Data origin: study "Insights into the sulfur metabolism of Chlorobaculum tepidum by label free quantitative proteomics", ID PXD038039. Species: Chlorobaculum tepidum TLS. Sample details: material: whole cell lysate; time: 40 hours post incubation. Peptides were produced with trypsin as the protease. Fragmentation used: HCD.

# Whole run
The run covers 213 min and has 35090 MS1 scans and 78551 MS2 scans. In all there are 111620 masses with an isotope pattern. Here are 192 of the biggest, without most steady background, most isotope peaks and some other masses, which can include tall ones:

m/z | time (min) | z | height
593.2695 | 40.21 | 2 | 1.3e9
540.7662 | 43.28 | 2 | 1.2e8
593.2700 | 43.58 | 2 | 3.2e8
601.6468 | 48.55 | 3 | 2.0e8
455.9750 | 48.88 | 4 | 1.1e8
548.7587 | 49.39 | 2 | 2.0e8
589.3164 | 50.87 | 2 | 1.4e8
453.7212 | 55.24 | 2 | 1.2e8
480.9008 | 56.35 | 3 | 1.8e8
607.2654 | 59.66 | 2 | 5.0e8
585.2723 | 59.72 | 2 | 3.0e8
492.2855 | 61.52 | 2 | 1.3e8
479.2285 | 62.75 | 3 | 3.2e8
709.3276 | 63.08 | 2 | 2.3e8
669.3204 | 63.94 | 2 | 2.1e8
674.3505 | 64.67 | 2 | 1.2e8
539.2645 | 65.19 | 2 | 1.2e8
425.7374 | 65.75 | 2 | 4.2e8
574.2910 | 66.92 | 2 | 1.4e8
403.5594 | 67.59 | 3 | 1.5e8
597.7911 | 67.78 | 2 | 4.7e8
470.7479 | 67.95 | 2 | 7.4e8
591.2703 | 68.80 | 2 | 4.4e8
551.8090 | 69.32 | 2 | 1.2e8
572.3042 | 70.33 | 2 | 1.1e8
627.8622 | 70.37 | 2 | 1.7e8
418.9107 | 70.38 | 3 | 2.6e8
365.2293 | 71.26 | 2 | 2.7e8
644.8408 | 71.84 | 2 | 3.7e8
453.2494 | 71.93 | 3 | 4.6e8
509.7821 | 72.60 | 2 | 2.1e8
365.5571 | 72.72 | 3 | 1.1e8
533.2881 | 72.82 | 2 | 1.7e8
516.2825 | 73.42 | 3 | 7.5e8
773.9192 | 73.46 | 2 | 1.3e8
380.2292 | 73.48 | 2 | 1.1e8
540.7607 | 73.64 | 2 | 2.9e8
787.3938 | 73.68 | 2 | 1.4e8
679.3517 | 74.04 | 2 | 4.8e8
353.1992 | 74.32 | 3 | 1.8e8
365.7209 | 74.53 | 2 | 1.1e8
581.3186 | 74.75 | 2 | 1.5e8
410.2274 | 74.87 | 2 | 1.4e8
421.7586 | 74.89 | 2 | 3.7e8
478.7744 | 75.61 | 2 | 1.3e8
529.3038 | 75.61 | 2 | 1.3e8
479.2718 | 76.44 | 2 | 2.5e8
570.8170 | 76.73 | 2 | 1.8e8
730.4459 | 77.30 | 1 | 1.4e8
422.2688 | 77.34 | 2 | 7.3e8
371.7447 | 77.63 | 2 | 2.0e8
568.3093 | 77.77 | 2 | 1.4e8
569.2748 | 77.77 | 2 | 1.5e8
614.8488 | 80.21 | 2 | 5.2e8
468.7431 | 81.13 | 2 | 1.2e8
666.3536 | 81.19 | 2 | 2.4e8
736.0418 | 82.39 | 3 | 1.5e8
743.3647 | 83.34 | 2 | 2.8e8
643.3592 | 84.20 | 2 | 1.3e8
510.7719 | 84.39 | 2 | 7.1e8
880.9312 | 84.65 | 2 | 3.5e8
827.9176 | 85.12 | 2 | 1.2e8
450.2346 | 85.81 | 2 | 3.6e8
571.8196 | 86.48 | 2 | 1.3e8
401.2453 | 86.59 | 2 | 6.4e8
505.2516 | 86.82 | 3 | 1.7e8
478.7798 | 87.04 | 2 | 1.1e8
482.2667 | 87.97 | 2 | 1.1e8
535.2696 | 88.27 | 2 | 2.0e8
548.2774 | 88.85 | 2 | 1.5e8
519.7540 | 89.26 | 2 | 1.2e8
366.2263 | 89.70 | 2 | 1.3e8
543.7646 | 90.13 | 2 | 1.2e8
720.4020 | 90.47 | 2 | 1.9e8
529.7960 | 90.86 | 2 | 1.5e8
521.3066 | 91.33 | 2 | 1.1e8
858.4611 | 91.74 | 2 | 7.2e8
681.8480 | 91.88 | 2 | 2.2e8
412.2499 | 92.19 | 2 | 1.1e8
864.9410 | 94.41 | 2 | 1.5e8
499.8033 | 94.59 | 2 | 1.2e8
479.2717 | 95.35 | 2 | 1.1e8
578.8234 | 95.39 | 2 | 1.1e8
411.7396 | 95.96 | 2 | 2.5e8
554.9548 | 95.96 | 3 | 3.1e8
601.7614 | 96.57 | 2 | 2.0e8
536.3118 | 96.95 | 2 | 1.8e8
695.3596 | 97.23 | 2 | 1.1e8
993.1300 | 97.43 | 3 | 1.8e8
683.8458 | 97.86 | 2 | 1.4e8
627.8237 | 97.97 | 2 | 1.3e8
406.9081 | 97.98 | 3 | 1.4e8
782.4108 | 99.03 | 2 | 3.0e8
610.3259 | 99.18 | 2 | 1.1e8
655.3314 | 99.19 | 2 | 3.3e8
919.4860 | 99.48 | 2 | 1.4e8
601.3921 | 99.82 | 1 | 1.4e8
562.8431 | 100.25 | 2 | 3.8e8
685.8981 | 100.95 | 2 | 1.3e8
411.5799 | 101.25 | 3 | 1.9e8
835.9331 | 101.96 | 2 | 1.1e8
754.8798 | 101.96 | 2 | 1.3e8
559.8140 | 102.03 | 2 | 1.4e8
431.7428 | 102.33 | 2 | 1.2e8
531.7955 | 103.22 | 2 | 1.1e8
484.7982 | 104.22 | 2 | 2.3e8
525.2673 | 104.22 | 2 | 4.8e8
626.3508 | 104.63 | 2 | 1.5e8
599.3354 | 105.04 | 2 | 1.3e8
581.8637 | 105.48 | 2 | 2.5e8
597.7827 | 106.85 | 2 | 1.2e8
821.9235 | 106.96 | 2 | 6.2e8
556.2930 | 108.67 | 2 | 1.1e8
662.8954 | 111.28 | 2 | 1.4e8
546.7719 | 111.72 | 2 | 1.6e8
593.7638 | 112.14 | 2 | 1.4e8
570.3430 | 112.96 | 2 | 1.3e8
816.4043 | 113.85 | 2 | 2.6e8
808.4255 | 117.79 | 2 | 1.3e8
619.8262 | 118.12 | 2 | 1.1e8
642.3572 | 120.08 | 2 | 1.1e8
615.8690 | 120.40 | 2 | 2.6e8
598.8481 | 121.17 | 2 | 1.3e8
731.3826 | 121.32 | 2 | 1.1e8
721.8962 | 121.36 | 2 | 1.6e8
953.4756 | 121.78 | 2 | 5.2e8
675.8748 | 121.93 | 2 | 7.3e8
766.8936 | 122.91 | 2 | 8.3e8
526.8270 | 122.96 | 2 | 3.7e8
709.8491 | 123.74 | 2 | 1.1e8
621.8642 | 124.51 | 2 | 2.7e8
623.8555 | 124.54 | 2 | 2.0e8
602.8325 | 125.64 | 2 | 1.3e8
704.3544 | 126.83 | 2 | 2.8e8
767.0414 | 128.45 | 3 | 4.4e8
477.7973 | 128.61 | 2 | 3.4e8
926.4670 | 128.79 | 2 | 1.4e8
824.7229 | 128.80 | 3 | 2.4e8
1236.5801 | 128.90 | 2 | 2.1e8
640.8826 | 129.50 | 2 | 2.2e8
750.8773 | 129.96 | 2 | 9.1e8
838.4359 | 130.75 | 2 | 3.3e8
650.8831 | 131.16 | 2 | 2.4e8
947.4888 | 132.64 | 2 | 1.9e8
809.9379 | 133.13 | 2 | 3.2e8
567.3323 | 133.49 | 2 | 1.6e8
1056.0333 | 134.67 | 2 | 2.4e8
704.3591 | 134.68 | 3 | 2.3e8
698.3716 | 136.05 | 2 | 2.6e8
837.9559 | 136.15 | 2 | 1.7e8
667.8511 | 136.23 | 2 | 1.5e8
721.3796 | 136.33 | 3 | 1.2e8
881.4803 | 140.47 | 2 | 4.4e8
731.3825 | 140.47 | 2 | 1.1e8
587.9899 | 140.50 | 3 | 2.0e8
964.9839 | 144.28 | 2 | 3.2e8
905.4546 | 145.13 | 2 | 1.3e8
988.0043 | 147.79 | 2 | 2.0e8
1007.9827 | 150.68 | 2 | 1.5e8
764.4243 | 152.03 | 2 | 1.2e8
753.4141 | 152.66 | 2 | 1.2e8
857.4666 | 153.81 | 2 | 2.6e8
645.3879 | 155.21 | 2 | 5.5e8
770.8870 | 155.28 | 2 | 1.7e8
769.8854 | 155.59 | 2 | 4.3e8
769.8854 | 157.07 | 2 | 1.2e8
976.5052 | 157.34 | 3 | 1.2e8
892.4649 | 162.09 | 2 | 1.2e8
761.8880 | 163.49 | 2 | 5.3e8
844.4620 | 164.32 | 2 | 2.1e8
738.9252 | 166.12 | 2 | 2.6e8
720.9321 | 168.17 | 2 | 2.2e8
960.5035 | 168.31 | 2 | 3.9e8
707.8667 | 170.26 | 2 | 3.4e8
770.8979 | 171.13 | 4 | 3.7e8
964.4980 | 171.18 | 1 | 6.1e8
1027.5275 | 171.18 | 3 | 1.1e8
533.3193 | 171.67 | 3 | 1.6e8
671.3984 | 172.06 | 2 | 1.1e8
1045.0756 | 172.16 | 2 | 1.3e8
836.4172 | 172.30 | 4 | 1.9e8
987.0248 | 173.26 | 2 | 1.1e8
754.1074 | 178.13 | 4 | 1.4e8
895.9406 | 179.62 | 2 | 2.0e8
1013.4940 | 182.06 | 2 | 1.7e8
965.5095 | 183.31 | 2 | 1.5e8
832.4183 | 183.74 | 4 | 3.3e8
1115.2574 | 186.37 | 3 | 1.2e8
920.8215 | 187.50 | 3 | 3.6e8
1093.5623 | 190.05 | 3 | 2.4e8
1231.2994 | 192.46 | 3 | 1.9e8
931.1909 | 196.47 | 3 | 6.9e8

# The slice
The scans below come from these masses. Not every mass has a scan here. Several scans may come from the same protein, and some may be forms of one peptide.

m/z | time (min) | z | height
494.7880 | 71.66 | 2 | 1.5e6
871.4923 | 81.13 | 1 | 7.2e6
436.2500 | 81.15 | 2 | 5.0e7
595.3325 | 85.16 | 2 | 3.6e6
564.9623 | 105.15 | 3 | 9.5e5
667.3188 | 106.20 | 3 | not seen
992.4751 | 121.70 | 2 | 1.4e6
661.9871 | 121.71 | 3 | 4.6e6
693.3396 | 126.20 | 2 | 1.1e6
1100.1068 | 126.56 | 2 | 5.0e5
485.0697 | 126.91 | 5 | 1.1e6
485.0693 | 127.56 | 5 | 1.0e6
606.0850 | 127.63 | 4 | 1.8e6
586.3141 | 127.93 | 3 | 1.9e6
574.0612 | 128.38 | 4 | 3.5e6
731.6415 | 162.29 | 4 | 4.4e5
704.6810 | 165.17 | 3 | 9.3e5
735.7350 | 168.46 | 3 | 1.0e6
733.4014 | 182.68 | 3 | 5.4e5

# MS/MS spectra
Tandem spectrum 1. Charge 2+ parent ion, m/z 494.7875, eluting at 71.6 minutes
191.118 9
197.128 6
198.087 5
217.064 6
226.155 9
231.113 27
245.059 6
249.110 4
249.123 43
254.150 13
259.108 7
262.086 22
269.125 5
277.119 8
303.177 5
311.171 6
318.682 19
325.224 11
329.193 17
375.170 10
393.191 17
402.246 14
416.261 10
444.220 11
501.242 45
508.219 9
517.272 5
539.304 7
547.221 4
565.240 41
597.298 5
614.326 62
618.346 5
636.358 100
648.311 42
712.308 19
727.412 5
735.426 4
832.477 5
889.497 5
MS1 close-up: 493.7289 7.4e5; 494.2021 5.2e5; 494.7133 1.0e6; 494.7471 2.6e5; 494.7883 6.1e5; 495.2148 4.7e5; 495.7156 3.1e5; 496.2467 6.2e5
Annotation:
226.16,a3
254.15,b3
318.68,y6²⁺
539.30,y5
636.36,y6
735.43,y7
832.48,y8
889.50,y9
Assignment: VGPVPGIGHR
ID confidence: 0.99

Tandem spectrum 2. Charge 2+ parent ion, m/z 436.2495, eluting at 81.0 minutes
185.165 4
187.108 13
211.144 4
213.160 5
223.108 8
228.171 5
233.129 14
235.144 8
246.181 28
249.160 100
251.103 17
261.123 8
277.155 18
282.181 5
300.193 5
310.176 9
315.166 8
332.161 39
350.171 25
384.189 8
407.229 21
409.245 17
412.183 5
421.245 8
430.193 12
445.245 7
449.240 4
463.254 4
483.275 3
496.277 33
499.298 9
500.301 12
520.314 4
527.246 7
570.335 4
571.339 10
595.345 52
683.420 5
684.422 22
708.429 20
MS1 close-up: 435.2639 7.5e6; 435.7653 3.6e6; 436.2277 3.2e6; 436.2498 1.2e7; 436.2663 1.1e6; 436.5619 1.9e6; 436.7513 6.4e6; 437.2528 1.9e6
Annotation:
185.17,LV-CO internal
187.11,VS internal
213.16,LV internal
223.11,SY-CO internal
228.17,y2-H2O
246.18,y2
249.16,a2
251.10,SY internal
277.16,b2
282.18,LVS-H2O internal
300.19,LVS internal
332.16,VSY-H2O internal
350.17,VSY internal
409.25,y3
445.25,b4-H2O
449.24,VSYV internal
463.25,b4
496.28,y4
595.35,y5
708.43,y6
Assignment: YLVSYVK
ID confidence: 0.99
Probable co-eluting peptide: KADDPPYLPYK/3 at m/z 436.23, with y2 310.18, b3 315.17, y3 407.23, b4 430.19, y4 520.31, b5 527.25

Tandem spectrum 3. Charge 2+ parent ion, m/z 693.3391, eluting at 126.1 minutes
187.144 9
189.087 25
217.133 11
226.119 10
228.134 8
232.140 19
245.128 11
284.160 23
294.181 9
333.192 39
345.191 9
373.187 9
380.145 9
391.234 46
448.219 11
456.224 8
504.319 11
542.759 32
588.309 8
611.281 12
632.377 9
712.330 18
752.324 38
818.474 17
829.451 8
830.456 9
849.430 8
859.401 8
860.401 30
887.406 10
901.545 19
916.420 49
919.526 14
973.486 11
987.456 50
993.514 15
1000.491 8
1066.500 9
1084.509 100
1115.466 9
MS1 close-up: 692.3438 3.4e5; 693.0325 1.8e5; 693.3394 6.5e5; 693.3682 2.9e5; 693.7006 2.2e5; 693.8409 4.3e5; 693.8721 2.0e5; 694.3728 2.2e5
Annotation:
189.09,b2
226.12,PAG internal
284.16,b3-H2O
333.19,y2
373.19,PAGF internal
380.15,TYD internal
448.22,y3
542.76,y9²⁺
611.28,y4
712.33,y5
859.40,y6
916.42,y7
987.46,y8
1066.50,y9-H2O
1084.51,y9
Assignment: TSLPAGFTYDWK
ID confidence: 0.99
Probable co-eluting peptide: KTITGEDDLNATSVQLPFK/3 at m/z 693.03, with y2 294.18, y3 391.23, y4 504.32, y5 632.38, y7 818.47, b8 860.40, y8 919.53, b9 973.49

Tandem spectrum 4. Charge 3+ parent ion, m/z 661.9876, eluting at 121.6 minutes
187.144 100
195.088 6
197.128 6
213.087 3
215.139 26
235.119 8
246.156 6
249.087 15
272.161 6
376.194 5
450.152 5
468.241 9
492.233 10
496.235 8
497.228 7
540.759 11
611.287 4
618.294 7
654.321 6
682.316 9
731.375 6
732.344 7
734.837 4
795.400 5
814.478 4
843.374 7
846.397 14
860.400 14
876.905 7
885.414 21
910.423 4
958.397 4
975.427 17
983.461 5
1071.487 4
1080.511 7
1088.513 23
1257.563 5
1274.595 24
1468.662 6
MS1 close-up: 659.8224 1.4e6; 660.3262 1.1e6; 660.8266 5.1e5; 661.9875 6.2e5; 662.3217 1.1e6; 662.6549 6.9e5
Annotation:
187.14,a2
195.09,GH internal
197.13,b2-H2O
215.14,b2
272.16,b3
376.19,y3
618.29,y5
732.34,y6
734.84,y12²⁺
843.37,y7-NH3
860.40,y7
876.91,y15-NH3²⁺
885.41,y15²⁺
958.40,y8-NH3
975.43,y8
1071.49,y9-NH3
1088.51,y9
1257.56,y10-NH3
1274.60,y10
1468.66,y12
Assignment: TIGMIGHWIDQNNQNSR
ID confidence: 0.99

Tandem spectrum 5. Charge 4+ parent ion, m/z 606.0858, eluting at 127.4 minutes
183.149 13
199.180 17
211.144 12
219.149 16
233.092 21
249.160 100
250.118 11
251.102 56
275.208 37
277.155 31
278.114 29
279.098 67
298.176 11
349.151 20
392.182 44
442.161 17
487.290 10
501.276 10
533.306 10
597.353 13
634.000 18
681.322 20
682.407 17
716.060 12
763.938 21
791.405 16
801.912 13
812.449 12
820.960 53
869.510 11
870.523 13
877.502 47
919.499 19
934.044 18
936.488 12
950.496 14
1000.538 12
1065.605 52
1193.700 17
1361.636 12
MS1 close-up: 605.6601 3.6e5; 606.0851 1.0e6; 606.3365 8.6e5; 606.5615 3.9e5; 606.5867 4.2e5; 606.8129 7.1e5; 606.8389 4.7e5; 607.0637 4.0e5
Annotation:
249.16,a2
250.12,NY-CO internal
251.10,YD-CO internal
275.21,y2
277.16,b2
278.11,NY internal
279.10,YD internal
349.15,NYA internal
392.18,b3
442.16,YDY internal
487.29,y4
533.31,y9²⁺
597.35,y10²⁺
682.41,y12²⁺
763.94,y13²⁺
812.45,y14-NH3²⁺
820.96,y14²⁺
877.50,y15²⁺
934.04,y16²⁺
1065.61,y9
1193.70,y10
Assignment: LYDYLINYAVKPERPVPDKK
ID confidence: 0.99

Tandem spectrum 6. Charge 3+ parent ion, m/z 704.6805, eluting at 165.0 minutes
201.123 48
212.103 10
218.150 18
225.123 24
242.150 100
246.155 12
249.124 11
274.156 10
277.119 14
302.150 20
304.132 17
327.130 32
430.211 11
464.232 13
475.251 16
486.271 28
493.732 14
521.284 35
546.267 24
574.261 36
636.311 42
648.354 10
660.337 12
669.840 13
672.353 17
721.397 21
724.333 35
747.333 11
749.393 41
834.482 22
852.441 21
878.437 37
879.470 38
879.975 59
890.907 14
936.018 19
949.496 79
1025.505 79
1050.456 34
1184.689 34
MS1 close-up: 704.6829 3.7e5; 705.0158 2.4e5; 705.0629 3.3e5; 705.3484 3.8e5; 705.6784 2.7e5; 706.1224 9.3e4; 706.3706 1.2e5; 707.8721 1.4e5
Annotation:
304.13,b3
464.23,y3
475.25,y8²⁺
648.35,y5
660.34,b6-CH4SO
724.33,b6
852.44,y7
949.50,y8
1050.46,b9
Assignment: M[Oxidation]GVKEYPNDIPGFLAWMK
ID confidence: 0.90

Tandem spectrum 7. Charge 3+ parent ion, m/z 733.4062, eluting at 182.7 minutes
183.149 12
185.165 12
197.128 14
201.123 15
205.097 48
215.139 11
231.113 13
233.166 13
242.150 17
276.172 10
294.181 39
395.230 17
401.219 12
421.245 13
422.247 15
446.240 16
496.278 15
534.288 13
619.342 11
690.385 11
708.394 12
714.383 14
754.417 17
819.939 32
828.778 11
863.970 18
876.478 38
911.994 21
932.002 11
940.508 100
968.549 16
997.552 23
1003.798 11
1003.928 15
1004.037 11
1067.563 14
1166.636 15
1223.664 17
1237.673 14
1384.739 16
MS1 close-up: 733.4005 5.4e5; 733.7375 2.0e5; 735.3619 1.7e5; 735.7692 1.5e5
Annotation:
205.10,b2
242.15,IGA internal
276.17,y2-H2O
294.18,y2
395.23,y3
446.24,b5
496.28,y4
690.39,y12²⁺
714.38,y6
754.42,y13²⁺
819.94,y14²⁺
876.48,y15²⁺
911.99,y16²⁺
932.00,y17-NH3²⁺
940.51,y17²⁺
1223.66,y11
1384.74,b13
Assignment: GFIGALMQRPEIAVAFTTFK isolated at M+1
ID confidence: 0.90

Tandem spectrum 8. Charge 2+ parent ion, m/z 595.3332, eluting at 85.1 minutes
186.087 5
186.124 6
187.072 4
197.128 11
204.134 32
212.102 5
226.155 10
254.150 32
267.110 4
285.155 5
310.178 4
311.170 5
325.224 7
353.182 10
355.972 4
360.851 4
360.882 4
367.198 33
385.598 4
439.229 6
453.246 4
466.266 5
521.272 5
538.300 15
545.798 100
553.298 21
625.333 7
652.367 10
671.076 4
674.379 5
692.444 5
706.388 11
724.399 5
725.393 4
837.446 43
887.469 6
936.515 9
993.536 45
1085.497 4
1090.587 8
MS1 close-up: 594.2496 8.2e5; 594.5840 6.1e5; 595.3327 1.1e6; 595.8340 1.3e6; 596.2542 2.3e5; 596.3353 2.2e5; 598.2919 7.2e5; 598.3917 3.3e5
Annotation:
186.09,GQ internal
186.12,y2-H2O
197.13,b2
204.13,y2
226.16,a3
254.15,b3
285.16,VGQ internal
311.17,PGVG internal
367.20,y3
439.23,PGVGQ internal
466.27,y4
521.27,b6-NH3
538.30,b6
545.80,y11²⁺
553.30,y5
652.37,y6
706.39,b8-H2O
724.40,b8
837.45,y8
936.52,y9
993.54,y10
1090.59,y11
Assignment: VPGVGQVSVYGK
ID confidence: 0.99

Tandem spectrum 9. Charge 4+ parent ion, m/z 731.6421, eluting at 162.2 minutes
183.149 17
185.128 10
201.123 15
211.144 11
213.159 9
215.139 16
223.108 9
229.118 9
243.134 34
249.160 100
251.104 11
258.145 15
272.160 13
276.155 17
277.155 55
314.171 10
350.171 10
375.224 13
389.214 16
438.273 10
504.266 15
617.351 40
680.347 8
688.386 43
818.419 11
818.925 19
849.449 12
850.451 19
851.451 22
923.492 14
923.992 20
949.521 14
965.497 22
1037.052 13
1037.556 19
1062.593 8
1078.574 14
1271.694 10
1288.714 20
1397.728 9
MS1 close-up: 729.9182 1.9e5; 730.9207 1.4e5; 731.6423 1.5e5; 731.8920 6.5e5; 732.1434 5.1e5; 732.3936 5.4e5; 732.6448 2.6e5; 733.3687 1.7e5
Annotation:
183.15,PI-CO internal
185.13,AL internal
201.12,SL internal
211.14,PI internal
213.16,LV internal
215.14,LE-CO internal
223.11,SY-CO internal
229.12,EV internal
243.13,LE internal
249.16,a2
251.10,SY internal
258.15,y2-H2O
276.16,y2
277.16,b2
314.17,ALE internal
350.17,VSY internal
375.22,y3
438.27,PILN internal
504.27,y4
617.35,y5
688.39,y6
818.42,b14²⁺
818.93,b14²⁺+i
850.45,b22³⁺
851.45,y7
923.49,b16²⁺
923.99,b16²⁺+i
949.52,b8-H2O
965.50,y8
1037.05,b18²⁺
1037.56,b18²⁺+i
1078.57,y9
1271.69,y11-NH3
1288.71,y11
1397.73,b12
Assignment: YLVSYVKNETSLHTPILNYALEVEK
ID confidence: 0.90

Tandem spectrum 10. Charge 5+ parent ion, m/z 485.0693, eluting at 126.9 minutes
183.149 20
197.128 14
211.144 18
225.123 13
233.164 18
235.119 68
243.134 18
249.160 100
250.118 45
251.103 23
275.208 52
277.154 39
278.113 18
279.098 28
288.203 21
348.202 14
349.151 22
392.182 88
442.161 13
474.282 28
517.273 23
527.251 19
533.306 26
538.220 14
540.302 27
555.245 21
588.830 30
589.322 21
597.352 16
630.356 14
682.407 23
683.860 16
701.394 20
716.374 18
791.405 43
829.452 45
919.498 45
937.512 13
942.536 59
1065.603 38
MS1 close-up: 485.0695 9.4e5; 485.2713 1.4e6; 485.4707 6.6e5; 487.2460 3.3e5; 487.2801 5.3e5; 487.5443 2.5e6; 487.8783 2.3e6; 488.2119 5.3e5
The same neutral mass as scan 5, in a different charge state. Recurring here: scan 5's b2, b3, y2, y9, y9²⁺, y10²⁺ and y12²⁺.
Annotation:
249.16,a2
275.21,y2
277.15,b2
349.15,NYA internal
392.18,b3
442.16,YDY internal
527.25,a4
533.31,y9²⁺
555.25,b4
597.35,y10²⁺
682.41,y12²⁺
716.37,b18³⁺
1065.60,y9
Assignment: LYDYLINYAVKPERPVPDKK
ID confidence: 0.90

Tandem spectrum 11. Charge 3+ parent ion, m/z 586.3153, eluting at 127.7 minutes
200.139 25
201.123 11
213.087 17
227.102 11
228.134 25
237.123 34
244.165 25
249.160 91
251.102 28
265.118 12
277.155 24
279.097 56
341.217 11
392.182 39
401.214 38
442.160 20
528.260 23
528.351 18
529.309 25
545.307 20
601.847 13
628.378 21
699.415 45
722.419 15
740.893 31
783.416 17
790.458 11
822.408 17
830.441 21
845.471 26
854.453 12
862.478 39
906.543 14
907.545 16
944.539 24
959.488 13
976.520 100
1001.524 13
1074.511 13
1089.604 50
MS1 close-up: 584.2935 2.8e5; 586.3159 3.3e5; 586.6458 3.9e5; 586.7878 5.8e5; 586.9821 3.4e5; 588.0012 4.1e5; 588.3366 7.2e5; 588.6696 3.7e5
Compared with scan 10, this peptide measures about 664.39 Da lighter. Recurring here: scan 10's b2 and b3. Shifted by that mass: that scan's y9 to 401.21 (y3 here).
Annotation:
200.14,IN-CO internal
227.10,PE internal
228.13,IN internal
249.16,a2
251.10,YD-CO internal
277.16,b2
279.10,YD internal
341.22,LIN internal
392.18,b3
401.21,y3
442.16,YDY internal
529.31,y4
545.31,y9²⁺
601.85,y10²⁺
628.38,y5
699.42,y6
740.89,y12²⁺
862.48,y7
959.49,y8-NH3
976.52,y8
1089.60,y9
Assignment: LYDYLINYAVKPER
ID confidence: 0.99

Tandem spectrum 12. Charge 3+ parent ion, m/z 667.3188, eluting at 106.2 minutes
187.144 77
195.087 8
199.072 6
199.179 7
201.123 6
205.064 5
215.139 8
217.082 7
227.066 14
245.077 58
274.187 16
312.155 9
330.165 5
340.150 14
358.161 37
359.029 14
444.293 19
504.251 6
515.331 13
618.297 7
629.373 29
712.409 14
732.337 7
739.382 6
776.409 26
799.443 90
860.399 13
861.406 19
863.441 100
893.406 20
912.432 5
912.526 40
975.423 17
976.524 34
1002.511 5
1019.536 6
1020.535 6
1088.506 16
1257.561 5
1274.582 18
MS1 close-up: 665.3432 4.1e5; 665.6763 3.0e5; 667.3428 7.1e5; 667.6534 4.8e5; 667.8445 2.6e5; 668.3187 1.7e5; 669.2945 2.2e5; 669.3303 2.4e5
Relative to scan 4, the neutral mass is about 15.99 Da heavier. Recurring here: scan 4's b2, y5, y6, y7, y8, y9 and y10. Shifted by that mass, divided by the ion's charge: scan 4's y15²⁺ to 893.41.
Annotation:
187.14,a2
215.14,b2
358.16,y6-NH3²⁺
504.25,y4
618.30,y5
732.34,y6
860.40,y7
861.41,y15-CH4SO²⁺
893.41,y15²⁺
912.43,b8
975.42,y8
1088.51,y9
1257.56,y10-NH3
1274.58,y10
Assignment: TIGM[Oxidation]IGHWIDQNNQNSR
ID confidence: 0.99
Probable co-eluting peptide: EDLLSM[Oxidation]NAGIVR/2 at m/z 667.34, with b2 245.08, y2 274.19, y4 444.29, y5 515.33, y6 629.37, y7 776.41, y8 863.44, y9 976.52

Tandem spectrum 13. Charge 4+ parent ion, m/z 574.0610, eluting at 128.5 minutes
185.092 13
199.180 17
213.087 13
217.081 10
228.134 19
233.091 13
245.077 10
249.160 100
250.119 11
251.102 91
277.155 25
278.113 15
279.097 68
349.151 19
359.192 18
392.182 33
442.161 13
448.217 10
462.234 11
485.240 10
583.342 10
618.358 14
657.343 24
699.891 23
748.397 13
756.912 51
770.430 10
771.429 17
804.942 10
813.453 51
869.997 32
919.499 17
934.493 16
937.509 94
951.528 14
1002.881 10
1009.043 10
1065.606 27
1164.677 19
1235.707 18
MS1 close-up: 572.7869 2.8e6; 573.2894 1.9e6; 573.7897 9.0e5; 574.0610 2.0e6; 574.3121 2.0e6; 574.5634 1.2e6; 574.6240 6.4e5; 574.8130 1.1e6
Relative to scan 10, this peptide measures about 128.10 Da lighter. Shared peaks include that scan's b2 and b3. Moved by the same mass, divided by the ion's charge: scan 10's y9 to 937.51 (y8 here), y12²⁺ to 618.36 (y11²⁺ here).
Annotation:
185.09,PD-CO internal
213.09,PD internal
228.13,IN internal
249.16,a2
250.12,NY-CO internal
251.10,YD-CO internal
277.16,b2
278.11,NY internal
279.10,YD internal
349.15,NYA internal
359.19,y3
392.18,b3
442.16,YDY internal
448.22,NYAV internal
462.23,INYA internal
618.36,y11²⁺
699.89,y12²⁺
748.40,y13-NH3²⁺
756.91,y13²⁺
804.94,y14-NH3²⁺
813.45,y14²⁺
870.00,y15²⁺
919.50,y8-H2O
937.51,y8
951.53,y16²⁺
1009.04,y17²⁺
1065.61,y9
1164.68,y10
1235.71,y11
Assignment: LYDYLINYAVKPERPVPDK
ID confidence: 0.99

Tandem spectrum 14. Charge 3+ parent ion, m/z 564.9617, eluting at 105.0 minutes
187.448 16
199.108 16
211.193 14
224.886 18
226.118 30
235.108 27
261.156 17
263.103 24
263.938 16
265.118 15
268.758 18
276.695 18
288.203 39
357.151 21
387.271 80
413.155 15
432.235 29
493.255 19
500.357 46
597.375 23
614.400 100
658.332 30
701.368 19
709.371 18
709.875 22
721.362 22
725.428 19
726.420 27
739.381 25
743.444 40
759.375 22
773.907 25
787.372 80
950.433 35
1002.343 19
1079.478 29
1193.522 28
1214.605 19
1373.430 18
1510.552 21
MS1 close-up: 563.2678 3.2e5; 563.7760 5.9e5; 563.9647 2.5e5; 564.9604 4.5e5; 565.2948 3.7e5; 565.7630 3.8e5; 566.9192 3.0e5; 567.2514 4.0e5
Annotation:
288.20,y2
387.27,y3
432.24,b3
500.36,y4
597.38,y5-NH3
614.40,y5
658.33,b5
709.37,y11²⁺
709.88,y11²⁺+i
725.43,y6-H2O
726.42,y6-NH3
743.44,y6
759.38,a6
787.37,b6
950.43,b7
1079.48,b8
1193.52,b9
Assignment: FQRPEEYENIVIR
ID confidence: 0.99

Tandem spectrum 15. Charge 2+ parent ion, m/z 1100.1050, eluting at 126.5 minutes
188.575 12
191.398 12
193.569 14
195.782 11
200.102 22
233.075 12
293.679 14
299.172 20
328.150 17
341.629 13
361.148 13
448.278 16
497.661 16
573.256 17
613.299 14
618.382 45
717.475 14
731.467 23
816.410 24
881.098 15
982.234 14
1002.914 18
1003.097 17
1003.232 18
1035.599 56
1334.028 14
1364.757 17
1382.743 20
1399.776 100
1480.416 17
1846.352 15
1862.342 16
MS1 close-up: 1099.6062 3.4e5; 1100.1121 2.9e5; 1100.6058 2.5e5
Annotation:
299.17,b3
328.15,PTE internal
448.28,y4
618.38,y6
731.47,y7
1382.74,y13-NH3
1399.78,y13
Assignment: VAQATSQLPTEVNQIGISTIK isolated at M+1
ID confidence: 0.90

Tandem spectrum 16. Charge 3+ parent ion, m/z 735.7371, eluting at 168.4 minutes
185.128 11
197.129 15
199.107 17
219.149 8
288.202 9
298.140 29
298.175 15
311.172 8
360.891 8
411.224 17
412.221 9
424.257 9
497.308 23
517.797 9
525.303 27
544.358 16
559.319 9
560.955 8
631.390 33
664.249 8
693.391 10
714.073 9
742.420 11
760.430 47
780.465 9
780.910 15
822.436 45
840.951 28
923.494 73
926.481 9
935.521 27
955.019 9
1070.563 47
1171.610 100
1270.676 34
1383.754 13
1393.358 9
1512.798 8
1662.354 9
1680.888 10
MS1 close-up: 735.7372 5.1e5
Annotation:
185.13,AL internal
197.13,PV internal
199.11,b2
298.14,PAE internal
298.18,b3
311.17,PVGG internal
411.22,IPAE internal
412.22,b5
424.26,PVGGI internal
497.31,a6
525.30,b6
544.36,y5
631.39,y6
693.39,b8
742.42,y7-H2O
760.43,y7
822.44,b9
840.95,y15²⁺
923.49,y8
935.52,b10
1070.56,y9
1171.61,y10
1270.68,y11
1383.75,y12
1512.80,y13
1680.89,y15
Assignment: TPVGGIPAELVTFYESGALKR
ID confidence: 0.98

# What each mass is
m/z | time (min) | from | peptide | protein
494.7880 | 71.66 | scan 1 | VGPVPGIGHR | Citrate lyase, subunit2 (Q8KDG2)
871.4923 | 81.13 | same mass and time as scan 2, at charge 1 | YLVSYVK | Citrate lyase, subunit2 (Q8KDG2)
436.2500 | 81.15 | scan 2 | YLVSYVK | Citrate lyase, subunit2 (Q8KDG2)
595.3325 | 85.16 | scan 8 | VPGVGQVSVYGK | Multidrug resistance protein, AcrB/AcrD family (Q8KCX0)
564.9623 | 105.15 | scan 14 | FQRPEEYENIVIR | Multidrug resistance protein, AcrB/AcrD family (Q8KCX0)
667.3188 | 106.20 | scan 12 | TIGM[Oxidation]IGHWIDQNNQNSR | Citrate lyase, subunit2 (Q8KDG2)
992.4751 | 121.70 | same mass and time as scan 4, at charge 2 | TIGMIGHWIDQNNQNSR | Citrate lyase, subunit2 (Q8KDG2)
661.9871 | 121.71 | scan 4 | TIGMIGHWIDQNNQNSR | Citrate lyase, subunit2 (Q8KDG2)
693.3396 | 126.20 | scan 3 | TSLPAGFTYDWK | Multidrug resistance protein, AcrB/AcrD family (Q8KCX0)
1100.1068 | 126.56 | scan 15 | VAQATSQLPTEVNQIGISTIK isolated at M+1 | Multidrug resistance protein, AcrB/AcrD family (Q8KCX0)
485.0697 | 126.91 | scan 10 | LYDYLINYAVKPERPVPDKK | Citrate lyase, subunit2 (Q8KDG2)
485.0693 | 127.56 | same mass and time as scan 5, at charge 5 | LYDYLINYAVKPERPVPDKK | Citrate lyase, subunit2 (Q8KDG2)
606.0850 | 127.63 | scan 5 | LYDYLINYAVKPERPVPDKK | Citrate lyase, subunit2 (Q8KDG2)
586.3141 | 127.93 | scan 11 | LYDYLINYAVKPER | Citrate lyase, subunit2 (Q8KDG2)
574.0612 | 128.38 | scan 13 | LYDYLINYAVKPERPVPDK | Citrate lyase, subunit2 (Q8KDG2)
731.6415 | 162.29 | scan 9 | YLVSYVKNETSLHTPILNYALEVEK | Citrate lyase, subunit2 (Q8KDG2)
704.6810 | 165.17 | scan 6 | M[Oxidation]GVKEYPNDIPGFLAWMK | Citrate lyase, subunit2 (Q8KDG2)
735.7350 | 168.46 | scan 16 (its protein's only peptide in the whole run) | TPVGGIPAELVTFYESGALKR | Uncharacterized protein (Q8KD36) (rests on one peptide)
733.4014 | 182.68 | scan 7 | GFIGALMQRPEIAVAFTTFK isolated at M+1 | Multidrug resistance protein, AcrB/AcrD family (Q8KCX0)

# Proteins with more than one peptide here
- Scans 1, 2, 4, 5, 6, 9, 10, 11, 12 and 13: 8 peptides of Citrate lyase, subunit2 (CT1088, Q8KDG2). These scans cover residues 465-482, 485-494, 507-531, 571-587 and 591-610 of its 610 residues.
- Scans 3, 7, 8, 14 and 15: 5 peptides of Multidrug resistance protein, AcrB/AcrD family (CT1287, Q8KCX0). These scans cover residues 111-131, 169-180, 238-250, 704-723 and 852-863 of its 1063 residues.